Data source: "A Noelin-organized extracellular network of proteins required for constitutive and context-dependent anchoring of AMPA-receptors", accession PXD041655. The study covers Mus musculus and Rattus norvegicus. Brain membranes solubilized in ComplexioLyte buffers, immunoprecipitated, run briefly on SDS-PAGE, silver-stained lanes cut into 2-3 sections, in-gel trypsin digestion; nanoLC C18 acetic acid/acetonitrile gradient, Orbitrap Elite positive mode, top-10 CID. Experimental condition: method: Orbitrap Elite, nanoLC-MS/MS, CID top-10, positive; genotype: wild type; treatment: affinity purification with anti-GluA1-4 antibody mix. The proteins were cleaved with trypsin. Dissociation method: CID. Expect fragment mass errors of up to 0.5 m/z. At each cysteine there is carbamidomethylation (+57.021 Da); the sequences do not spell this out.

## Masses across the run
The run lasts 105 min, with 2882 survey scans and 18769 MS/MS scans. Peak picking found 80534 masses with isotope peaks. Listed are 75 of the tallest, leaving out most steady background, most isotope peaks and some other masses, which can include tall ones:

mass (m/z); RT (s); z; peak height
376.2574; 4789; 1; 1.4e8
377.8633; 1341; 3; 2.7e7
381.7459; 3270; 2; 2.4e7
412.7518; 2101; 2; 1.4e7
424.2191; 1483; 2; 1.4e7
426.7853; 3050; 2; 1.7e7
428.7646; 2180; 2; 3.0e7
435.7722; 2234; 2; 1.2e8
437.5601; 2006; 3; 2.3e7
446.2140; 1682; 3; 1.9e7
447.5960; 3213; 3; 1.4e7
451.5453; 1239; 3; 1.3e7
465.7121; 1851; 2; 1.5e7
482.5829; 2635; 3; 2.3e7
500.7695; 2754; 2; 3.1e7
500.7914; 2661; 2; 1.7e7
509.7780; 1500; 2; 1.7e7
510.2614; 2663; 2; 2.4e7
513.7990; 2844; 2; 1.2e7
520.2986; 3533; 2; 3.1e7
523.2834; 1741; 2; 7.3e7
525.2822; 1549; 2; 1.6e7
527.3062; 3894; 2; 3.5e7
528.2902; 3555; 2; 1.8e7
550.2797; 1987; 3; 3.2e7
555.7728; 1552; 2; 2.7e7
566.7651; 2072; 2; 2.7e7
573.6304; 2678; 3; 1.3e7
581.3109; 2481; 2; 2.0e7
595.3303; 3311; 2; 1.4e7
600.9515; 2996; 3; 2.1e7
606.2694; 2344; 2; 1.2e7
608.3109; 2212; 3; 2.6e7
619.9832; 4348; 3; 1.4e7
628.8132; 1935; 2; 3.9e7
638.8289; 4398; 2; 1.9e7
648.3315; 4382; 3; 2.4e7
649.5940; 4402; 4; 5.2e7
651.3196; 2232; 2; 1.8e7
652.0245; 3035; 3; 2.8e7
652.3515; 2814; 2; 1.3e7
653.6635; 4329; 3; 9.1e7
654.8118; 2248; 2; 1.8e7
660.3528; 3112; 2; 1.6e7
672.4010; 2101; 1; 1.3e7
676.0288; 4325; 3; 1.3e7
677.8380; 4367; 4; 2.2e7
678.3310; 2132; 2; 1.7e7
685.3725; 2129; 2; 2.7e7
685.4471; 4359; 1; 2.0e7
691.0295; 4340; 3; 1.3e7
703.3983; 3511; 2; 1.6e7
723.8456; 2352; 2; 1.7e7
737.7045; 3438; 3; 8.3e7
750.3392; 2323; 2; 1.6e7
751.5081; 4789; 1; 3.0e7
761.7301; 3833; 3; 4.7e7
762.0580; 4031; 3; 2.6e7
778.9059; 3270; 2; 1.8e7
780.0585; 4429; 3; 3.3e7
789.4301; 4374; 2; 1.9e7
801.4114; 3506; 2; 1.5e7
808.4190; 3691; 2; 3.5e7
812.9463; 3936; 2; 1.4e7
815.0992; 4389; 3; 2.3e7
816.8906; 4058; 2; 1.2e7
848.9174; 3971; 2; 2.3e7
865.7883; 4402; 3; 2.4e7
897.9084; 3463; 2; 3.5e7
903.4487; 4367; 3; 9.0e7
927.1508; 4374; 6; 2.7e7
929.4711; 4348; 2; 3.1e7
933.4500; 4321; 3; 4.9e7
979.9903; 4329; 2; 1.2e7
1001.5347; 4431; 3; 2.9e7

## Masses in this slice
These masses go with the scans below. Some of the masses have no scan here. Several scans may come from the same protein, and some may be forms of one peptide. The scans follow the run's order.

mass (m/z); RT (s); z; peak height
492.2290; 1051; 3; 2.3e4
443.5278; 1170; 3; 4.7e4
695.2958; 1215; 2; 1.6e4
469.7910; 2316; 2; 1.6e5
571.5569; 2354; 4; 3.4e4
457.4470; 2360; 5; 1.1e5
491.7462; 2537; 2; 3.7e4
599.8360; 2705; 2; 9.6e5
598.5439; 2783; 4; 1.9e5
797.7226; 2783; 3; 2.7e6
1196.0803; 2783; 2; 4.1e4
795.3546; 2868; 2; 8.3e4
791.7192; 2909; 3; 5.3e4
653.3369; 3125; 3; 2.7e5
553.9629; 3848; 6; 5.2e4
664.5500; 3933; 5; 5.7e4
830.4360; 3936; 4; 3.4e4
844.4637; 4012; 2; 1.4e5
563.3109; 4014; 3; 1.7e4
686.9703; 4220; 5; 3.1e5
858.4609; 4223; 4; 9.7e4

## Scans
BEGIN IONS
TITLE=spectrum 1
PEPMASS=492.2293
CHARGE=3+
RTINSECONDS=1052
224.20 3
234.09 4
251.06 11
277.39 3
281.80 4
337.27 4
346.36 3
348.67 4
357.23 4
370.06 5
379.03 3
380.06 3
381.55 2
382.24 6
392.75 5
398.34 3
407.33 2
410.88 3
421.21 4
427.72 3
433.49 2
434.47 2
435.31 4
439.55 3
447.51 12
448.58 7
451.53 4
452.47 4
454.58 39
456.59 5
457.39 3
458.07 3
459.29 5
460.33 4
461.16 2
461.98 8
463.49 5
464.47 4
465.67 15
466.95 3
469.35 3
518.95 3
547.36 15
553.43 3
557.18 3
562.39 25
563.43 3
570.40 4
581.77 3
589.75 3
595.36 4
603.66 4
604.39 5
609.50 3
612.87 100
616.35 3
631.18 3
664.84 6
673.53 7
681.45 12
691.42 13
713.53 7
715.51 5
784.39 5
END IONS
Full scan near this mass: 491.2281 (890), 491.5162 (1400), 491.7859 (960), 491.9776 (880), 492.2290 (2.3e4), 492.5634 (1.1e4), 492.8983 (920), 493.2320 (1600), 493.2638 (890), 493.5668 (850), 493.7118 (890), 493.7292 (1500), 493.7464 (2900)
Ion assignments: {"y11^2": 612.87, "y12^3": 454.58, "y5": 562.39, "y10^2": 547.36, "y6": 691.42, "y4": 447.51, "y12^2": 681.45, "b2": 251.06, "b3": 382.24, "b7": 784.39, "y5 isotope": 563.43}
Sequence: IHMGNCAEN[Deamidated]TAKK 0.98

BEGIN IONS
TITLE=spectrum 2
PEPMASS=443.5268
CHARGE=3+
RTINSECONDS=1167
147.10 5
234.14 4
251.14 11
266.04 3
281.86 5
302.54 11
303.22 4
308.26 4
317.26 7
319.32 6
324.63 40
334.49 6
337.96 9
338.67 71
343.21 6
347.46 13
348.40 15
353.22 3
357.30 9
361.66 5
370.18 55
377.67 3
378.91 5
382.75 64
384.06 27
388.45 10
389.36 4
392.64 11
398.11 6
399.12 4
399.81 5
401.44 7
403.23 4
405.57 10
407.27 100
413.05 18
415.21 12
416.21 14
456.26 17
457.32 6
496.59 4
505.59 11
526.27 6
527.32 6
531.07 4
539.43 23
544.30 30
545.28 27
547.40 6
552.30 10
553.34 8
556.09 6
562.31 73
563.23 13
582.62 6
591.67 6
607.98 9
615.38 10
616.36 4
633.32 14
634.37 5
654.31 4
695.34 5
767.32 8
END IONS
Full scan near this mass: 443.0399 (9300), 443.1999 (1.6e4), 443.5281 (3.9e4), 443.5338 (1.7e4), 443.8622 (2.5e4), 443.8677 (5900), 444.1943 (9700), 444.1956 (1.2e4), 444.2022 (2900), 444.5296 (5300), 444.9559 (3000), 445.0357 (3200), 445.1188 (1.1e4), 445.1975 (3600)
Ion assignments: {"y4": 416.21, "b2": 251.14, "b9^2": 505.59, "b7^2": 392.64, "b6^2": 357.30, "y5-H2O": 527.32, "y3": 319.32, "y1": 147.10}
Sequence: IHMGNCAEN[Ammonia-loss]TAK 0.35; IHMGN[Ammonia-loss]CAENTAK 0.35; other 0.30

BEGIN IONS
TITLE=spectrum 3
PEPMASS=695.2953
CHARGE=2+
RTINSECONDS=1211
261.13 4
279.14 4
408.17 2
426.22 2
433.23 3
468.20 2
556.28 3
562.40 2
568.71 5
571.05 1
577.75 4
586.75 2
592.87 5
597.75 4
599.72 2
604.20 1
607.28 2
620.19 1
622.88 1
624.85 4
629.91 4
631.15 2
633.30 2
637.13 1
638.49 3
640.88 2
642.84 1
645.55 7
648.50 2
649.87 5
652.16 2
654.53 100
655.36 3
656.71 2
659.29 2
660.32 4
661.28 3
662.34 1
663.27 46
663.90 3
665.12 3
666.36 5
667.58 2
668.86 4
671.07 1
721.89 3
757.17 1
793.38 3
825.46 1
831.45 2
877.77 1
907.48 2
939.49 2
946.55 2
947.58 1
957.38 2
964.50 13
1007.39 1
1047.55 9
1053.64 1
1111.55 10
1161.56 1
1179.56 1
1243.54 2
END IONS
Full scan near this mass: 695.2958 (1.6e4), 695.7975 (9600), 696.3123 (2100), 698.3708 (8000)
Ion assignments: {"y9": 964.50, "y10": 1111.55, "b2-H2O": 261.13, "y11^2": 624.85, "b2": 279.14, "y7": 793.38, "y4": 433.23, "y10^2": 556.28, "b8": 957.38, "y6": 633.30, "y8": 907.48, "b11": 1243.54, "y5": 562.40, "b3-H2O": 408.17}
Sequence: [Formyl]-IHM[Oxidation]GNCAENTAK 0.85; other 0.15

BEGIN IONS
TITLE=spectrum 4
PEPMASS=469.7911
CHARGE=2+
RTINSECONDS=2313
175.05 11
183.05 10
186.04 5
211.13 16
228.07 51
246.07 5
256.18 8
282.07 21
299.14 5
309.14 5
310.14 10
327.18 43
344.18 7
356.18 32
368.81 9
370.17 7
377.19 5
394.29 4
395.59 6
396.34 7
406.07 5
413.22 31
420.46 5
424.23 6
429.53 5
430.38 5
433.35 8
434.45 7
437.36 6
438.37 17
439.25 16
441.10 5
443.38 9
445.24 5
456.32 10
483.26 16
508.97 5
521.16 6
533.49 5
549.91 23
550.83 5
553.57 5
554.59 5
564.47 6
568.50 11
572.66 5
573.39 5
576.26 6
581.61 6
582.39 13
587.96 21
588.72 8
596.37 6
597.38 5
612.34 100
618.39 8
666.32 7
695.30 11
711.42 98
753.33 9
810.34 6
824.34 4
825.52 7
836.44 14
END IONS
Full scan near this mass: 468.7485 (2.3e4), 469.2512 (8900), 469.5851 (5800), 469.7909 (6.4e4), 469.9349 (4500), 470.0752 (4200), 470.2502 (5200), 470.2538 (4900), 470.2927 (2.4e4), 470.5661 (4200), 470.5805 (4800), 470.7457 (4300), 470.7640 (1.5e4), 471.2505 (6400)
Ion assignments: {"y5": 612.34, "y6": 711.42, "b2": 228.07, "b3": 327.18, "y6^2": 356.18, "y7^2": 413.22, "b4": 483.26, "b2-NH3": 211.13, "y1": 175.05, "b3-NH3": 310.14, "y4": 456.32, "y7": 825.52, "y2": 246.07, "a3": 299.14, "b3-H2O": 309.14}
Sequence: LNVK[Formyl]PLAR 0.90

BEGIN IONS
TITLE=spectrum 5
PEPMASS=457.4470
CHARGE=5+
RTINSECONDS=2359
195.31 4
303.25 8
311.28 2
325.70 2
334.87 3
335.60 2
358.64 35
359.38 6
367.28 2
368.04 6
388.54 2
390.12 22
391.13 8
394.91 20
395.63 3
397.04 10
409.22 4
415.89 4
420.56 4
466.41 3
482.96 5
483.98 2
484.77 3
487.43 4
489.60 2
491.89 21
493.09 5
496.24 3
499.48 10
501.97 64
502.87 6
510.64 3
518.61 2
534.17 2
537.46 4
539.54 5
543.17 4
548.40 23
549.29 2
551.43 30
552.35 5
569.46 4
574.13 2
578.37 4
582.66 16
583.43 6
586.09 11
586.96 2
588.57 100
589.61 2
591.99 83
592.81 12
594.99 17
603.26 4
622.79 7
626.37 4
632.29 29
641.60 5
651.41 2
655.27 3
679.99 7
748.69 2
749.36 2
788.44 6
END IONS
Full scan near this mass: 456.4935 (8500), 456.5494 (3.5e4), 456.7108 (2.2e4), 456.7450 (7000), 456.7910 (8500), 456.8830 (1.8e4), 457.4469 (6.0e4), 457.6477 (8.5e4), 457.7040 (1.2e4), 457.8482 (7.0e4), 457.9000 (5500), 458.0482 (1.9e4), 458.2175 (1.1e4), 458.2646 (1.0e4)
Ion assignments: {"b18^3": 588.57, "y12^2": 591.99, "b10^2": 501.97, "b11^2": 551.43, "b19^3 or y13-H2O^2": 632.29, "y11^2": 548.40, "y4": 390.12, "y10^2": 491.89, "y8^2 or y12^3": 394.91, "b12^2": 594.99, "b12-H2O^2": 586.09, "b12^3": 397.04, "b15^3": 499.48, "y3": 303.25, "y6": 578.37}
Sequence: PQKVNIHGGAVSLGHPIGMSGAR 0.99

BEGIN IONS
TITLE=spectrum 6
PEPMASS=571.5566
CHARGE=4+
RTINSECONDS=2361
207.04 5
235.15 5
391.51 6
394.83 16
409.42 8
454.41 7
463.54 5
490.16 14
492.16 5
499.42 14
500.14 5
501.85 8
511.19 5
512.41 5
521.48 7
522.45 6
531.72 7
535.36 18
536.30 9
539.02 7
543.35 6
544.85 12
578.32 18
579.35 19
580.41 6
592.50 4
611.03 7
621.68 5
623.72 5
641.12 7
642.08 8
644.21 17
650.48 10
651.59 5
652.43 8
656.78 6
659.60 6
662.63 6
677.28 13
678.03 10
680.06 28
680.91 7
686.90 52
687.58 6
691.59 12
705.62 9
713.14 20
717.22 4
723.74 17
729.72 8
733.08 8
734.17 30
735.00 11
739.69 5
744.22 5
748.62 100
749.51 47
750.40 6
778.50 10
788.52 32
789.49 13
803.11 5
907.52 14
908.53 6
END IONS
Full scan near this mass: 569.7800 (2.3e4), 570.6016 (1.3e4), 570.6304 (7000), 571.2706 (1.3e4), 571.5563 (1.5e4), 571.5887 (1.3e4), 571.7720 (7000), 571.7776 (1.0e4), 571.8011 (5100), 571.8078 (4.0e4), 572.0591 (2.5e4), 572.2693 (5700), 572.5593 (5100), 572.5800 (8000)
Ion assignments: {"b15^2": 748.62, "y21^3": 686.90, "y8": 788.52, "y16^2": 734.17, "b14^2": 680.06, "y6": 578.32, "y20^3": 644.21, "y8^2": 394.83, "y14^2": 677.28, "y8 isotope": 789.49, "y7": 691.59, "y15^2": 705.62, "b7^2": 409.42, "a6": 652.43, "y5": 521.48}
Sequence: PQKVNIHGGAVSLGHPIGMSGAR 0.99

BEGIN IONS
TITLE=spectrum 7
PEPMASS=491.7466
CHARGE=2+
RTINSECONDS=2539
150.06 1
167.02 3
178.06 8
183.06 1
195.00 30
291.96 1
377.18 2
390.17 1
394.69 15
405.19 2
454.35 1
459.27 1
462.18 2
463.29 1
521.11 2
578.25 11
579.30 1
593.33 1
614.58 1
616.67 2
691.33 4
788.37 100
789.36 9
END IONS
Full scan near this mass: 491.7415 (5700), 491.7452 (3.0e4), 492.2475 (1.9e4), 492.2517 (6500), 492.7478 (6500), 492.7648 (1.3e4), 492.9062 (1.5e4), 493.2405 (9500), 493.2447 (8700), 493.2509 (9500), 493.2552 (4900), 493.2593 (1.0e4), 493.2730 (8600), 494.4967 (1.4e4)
Relative to scan 6, the neutral mass is about 1300.72 Da lighter. Recurring here: scan 6's y6, y7, y8 and y8^2.
Ion assignments: {"y8": 788.37, "b2": 195.00, "y8^2": 394.69, "y6": 578.25, "y8 isotope": 789.36, "b2-NH3": 178.06, "y7": 691.33, "a2": 167.02, "b4": 405.19, "a4": 377.18, "b5": 462.18, "y4": 390.17, "y6 isotope": 579.30}
Sequence: GHPIGMSGAR 0.99

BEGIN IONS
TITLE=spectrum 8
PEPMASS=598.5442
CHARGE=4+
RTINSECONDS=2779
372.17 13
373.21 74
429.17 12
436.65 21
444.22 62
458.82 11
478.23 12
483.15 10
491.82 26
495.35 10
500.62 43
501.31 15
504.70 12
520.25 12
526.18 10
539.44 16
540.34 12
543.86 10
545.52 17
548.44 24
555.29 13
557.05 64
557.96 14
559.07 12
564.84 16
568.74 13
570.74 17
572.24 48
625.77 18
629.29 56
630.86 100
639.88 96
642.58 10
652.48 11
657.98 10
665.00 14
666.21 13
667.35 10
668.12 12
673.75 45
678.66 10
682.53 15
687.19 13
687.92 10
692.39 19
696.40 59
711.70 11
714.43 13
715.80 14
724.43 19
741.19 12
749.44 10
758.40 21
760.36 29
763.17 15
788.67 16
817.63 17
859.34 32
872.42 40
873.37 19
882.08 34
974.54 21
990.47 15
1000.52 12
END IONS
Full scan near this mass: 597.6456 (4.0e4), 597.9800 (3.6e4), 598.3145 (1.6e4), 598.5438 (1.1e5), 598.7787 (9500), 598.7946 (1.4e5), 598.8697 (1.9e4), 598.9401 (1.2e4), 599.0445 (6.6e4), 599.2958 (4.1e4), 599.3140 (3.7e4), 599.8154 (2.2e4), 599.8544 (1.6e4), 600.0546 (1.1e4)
Ion assignments: {"b11-H2O^2": 630.86, "b11^2": 639.88, "y3": 373.21, "y11^2": 557.05, "y4": 444.22, "b12^2": 696.40, "y6": 629.29, "y5": 572.24, "y9": 872.42, "b16^2": 882.08, "b13^2": 760.36, "y7": 758.40, "b18^2": 974.54, "y9 isotope": 873.37, "y14^2": 692.39, "b15^2": 817.63, "b8-H2O": 990.47, "y5-NH3": 555.29, "b6": 714.43, "y10": 1000.52, "b8^2": 504.70}
Sequence: EEVKEVYMGNVIQGGEGQAPTR 0.99

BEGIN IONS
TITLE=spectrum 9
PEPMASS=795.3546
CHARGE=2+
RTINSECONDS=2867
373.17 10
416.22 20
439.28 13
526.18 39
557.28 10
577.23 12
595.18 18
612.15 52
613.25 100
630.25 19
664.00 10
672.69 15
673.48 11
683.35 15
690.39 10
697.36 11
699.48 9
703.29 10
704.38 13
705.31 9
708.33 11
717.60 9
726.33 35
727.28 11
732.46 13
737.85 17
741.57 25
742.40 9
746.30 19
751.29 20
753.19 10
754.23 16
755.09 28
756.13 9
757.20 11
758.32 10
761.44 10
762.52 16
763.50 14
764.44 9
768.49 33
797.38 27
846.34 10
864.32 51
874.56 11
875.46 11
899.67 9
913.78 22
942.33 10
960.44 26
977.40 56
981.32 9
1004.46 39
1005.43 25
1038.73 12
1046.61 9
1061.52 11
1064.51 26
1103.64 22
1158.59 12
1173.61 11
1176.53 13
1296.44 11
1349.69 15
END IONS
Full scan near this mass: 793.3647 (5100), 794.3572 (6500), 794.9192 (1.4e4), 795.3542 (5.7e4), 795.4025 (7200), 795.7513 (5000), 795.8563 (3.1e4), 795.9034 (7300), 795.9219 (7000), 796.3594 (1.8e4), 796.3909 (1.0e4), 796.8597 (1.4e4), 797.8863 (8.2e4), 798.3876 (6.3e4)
Ion assignments: {"y5": 613.25, "b8": 977.40, "b5-H2O": 612.15, "b7": 864.32, "y4": 526.18, "y6": 726.33, "y7": 797.38, "b9": 1064.51, "y8": 960.44, "b5": 630.25, "y3": 439.28, "y10": 1176.53, "y6-H2O or y12-H2O^2": 708.33, "y6 isotope": 727.28, "b11-H2O": 1296.44, "y9": 1061.52, "b7-H2O": 846.34}
Sequence: [Formyl]-QEQDTYALSSYTR 0.90

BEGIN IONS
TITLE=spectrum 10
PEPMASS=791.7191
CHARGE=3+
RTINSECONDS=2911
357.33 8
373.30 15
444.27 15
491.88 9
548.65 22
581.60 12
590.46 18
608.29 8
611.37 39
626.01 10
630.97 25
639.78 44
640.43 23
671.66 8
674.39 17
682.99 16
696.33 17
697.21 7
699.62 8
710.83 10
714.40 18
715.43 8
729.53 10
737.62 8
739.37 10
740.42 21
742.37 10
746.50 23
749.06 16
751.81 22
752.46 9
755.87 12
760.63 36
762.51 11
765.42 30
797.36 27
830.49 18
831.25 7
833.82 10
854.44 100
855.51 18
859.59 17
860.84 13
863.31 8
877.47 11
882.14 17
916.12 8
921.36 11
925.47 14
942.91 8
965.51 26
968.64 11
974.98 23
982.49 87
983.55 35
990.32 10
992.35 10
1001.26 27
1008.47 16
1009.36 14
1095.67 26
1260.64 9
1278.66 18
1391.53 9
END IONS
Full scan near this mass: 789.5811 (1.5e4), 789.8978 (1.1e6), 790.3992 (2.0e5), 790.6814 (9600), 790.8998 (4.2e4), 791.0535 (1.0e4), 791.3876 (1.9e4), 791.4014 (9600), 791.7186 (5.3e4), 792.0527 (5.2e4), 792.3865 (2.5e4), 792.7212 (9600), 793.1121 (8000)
Ion assignments: none made
Sequence: no confident match

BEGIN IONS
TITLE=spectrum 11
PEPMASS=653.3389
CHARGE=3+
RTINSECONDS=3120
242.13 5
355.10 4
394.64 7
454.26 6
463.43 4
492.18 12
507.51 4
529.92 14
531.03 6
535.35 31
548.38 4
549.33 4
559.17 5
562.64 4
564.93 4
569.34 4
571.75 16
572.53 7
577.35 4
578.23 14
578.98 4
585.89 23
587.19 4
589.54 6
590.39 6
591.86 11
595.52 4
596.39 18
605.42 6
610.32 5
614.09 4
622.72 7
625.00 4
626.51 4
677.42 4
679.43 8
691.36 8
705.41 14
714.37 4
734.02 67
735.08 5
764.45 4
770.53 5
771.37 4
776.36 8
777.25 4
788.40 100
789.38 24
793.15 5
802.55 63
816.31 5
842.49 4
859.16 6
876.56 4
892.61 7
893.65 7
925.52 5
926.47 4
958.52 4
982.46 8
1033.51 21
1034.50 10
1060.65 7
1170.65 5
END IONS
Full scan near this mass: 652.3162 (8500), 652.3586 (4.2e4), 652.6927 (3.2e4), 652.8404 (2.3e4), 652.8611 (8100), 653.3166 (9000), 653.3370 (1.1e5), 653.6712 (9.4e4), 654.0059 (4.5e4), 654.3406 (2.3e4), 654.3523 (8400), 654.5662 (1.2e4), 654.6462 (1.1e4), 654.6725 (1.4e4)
Against scan 6, the neutral mass is about 325.20 Da lighter. Shared peaks include that scan's y6, y7, y8, y15^2 and y16^2. Moved by the same mass, divided by the ion's charge: that scan's b15^2 to 585.89 (b12^2 here), y20^3 to 535.35 (y17^3 here).
Ion assignments: {"y8": 788.40, "y16^2": 734.02, "y17^2": 802.55, "y17^3": 535.35, "y8 isotope": 789.38, "b12^2": 585.89, "b11": 1033.51, "b18^3": 571.75, "y6": 578.23, "y15^2": 705.41, "b4": 492.18, "y12^2": 591.86, "b11 isotope": 1034.50, "y7": 691.36, "b8": 776.36, "y10": 982.46, "b19^2": 892.61, "y18^2": 859.16, "b2": 242.13, "b12": 1170.65, "y9": 925.52, "b5": 549.33, "b8 isotope": 777.25, "b3": 355.10, "b10-H2O": 958.52, "y11^2": 548.38}
Sequence: [Formyl]-VNIHGGAVSLGHPIGMSGAR 0.85; other 0.15

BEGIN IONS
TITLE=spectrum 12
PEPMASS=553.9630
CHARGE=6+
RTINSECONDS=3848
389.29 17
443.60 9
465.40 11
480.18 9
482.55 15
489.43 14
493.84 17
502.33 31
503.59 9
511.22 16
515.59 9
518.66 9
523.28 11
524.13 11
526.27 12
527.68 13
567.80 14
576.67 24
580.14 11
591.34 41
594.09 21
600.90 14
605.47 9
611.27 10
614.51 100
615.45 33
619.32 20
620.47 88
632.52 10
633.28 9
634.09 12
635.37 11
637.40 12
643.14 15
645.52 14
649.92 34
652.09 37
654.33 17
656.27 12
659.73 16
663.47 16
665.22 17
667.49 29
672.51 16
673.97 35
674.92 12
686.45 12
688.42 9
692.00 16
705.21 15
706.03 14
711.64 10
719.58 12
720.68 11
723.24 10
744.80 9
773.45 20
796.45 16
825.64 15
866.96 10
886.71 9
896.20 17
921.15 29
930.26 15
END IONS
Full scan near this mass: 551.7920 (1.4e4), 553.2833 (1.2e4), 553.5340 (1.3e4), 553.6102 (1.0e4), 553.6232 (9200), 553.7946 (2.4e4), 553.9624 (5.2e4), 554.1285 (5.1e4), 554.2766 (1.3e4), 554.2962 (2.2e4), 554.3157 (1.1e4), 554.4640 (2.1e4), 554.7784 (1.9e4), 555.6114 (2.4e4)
Ion assignments: {"b18^3": 620.47, "b17^3": 591.34, "y14^2": 673.97, "y4": 502.33, "y7": 773.45, "y3": 389.29, "b18^2": 930.26, "y6": 686.45, "b17^2": 886.71}
Sequence: IVVHMAHALKPGEFGLASICNGGGGASALLIEK selected as M+1 0.90

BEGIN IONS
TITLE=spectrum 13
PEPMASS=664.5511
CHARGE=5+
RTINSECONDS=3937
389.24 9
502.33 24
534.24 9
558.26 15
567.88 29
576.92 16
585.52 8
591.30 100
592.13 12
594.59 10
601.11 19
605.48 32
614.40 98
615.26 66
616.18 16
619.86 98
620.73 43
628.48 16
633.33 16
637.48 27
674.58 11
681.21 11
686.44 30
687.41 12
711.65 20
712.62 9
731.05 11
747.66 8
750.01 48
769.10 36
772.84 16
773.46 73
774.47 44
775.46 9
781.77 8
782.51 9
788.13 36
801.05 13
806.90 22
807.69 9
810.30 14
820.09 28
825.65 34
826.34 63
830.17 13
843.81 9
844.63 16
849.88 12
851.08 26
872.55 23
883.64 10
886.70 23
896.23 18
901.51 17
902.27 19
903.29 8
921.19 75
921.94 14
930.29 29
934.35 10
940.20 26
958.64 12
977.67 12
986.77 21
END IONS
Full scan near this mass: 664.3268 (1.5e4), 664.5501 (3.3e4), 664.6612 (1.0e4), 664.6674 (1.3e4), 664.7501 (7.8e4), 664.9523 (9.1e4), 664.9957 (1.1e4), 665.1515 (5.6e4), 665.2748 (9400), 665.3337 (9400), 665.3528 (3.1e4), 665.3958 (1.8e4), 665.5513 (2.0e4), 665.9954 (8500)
Ion assignments: {"b17^3": 591.30, "y7": 773.46, "b21^3": 750.01, "b22^3": 769.10, "y6": 686.44, "b16^2": 851.08, "y4": 502.33, "b17^2": 886.70, "b19^2": 986.77, "y9": 901.51, "b6-H2O": 633.33, "y8 or y26^3": 844.63, "y10": 958.64, "y6 isotope": 687.41, "y15^2": 731.05, "y3": 389.24}
Sequence: IVVHMAHALKPGEFGLASICN[Deamidated]GGGGASALLIEK 0.90

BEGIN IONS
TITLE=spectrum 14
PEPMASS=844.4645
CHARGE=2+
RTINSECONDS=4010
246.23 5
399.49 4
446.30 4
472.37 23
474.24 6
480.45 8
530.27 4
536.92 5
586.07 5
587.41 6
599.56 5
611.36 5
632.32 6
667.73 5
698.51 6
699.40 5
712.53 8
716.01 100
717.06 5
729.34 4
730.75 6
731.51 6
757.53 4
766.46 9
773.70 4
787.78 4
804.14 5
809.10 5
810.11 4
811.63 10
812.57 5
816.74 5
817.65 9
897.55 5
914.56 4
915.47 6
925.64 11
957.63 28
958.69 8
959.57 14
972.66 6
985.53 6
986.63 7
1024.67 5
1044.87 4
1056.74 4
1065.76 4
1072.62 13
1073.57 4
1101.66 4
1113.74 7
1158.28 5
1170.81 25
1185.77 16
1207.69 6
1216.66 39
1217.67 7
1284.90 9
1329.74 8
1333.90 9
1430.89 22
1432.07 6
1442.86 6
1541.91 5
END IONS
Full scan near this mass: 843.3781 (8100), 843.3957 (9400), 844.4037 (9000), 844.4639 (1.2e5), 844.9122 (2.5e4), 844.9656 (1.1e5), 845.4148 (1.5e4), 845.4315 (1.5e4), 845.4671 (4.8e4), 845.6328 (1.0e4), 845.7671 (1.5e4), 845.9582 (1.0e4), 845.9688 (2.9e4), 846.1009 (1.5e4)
Ion assignments: {"y13^2": 716.01, "b12": 1216.66, "y8": 957.63, "y11": 1170.81, "y4": 472.37, "y13": 1430.89, "y7-H2O": 811.63, "y14^2": 766.46, "y12": 1333.90, "y8 isotope": 958.69, "b13": 1329.74, "b12 isotope": 1217.67, "y10": 1113.74, "y13 isotope": 1432.07, "b10": 972.66, "y5": 587.41, "y6-H2O": 698.51, "b7": 632.32, "b14": 1442.86, "y11^2": 586.07, "y2": 246.23, "b15": 1541.91, "y9": 1056.74, "b11": 1101.66}
Sequence: [Formyl]-GATPYGGVKLEDLIVK 0.90

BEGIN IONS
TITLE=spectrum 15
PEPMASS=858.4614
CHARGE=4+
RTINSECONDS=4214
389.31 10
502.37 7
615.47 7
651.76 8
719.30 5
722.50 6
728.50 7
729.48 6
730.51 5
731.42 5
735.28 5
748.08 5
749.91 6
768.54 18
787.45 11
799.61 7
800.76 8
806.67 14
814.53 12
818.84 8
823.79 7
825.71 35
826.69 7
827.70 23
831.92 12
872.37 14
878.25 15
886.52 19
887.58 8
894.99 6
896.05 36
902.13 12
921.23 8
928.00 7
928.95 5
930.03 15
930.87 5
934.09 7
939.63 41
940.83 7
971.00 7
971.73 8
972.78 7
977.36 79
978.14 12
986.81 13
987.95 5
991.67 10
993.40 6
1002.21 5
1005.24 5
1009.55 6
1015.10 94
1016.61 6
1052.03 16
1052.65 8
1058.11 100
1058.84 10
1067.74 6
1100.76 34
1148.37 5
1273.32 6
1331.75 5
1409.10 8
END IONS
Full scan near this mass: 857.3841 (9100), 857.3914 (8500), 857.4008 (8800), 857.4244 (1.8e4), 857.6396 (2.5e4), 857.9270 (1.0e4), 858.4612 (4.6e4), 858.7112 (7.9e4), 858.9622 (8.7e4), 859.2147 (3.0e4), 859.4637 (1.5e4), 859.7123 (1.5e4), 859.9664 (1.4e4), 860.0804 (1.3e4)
Ion assignments: {"b31^3": 1015.10, "b30^3": 977.36, "b29^3 or y9-H2O": 939.63, "b25^3": 825.71, "b10": 1100.76, "y8 or b17^2": 886.52, "b22^3": 768.54, "b18^2": 930.03, "b24^3": 806.67, "b19^2": 986.81, "b28^3": 902.13, "y3": 389.31, "b18-H2O^2": 921.23, "y5": 615.47, "y7": 799.61, "y6": 728.50, "y4": 502.37, "b26^2": 1273.32}
Sequence: IVVHMAHALKPGEFGLASICNGGGGASALLIEKL 0.90

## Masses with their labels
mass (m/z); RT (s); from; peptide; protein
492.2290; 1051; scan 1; IHMGNCAEN[Deamidated]TAKK; Acat1
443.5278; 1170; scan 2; IHMGNCAEN[Ammonia-loss]TAK (only a guess); Acat1, if the peptide is right
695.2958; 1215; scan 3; [Formyl]-IHM[Oxidation]GNCAENTAK; Acat1
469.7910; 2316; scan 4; LNVK[Formyl]PLAR; Acat1
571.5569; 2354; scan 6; PQKVNIHGGAVSLGHPIGMSGAR; Acat1
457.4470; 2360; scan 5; PQKVNIHGGAVSLGHPIGMSGAR; Acat1
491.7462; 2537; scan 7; GHPIGMSGAR; Acat1
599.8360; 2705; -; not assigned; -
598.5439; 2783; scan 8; EEVKEVYMGNVIQGGEGQAPTR; Acat1
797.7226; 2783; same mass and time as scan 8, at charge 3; EEVKEVYMGNVIQGGEGQAPTR; Acat1
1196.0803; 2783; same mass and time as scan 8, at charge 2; EEVKEVYMGNVIQGGEGQAPTR; Acat1
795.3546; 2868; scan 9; [Formyl]-QEQDTYALSSYTR; Acat1
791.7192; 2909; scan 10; not assigned; -
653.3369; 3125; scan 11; [Formyl]-VNIHGGAVSLGHPIGMSGAR; Acat1
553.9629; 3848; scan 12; IVVHMAHALKPGEFGLASICNGGGGASALLIEK selected as M+1; Acat1
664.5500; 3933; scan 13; IVVHMAHALKPGEFGLASICN[Deamidated]GGGGASALLIEK; Acat1
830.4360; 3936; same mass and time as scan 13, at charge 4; IVVHMAHALKPGEFGLASICN[Deamidated]GGGGASALLIEK; Acat1
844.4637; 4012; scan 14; [Formyl]-GATPYGGVKLEDLIVK; Acat1
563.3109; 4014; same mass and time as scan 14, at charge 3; [Formyl]-GATPYGGVKLEDLIVK; Acat1
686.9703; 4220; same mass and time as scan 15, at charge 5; IVVHMAHALKPGEFGLASICNGGGGASALLIEKL; Acat1
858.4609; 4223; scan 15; IVVHMAHALKPGEFGLASICNGGGGASALLIEKL; Acat1

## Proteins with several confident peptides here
- Scans 1, 3, 4, 5, 6, 7, 8, 9, 11, 12, 13, 14 and 15: 11 peptides of Acetyl-CoA acetyltransferase, mitochondrial (Acat1, Q8QZT1). These scans cover residues 81-102, 163-178, 188-200, 206-218, 301-308 and 368-424 of its 424 residues. Scan 2 may belong here too.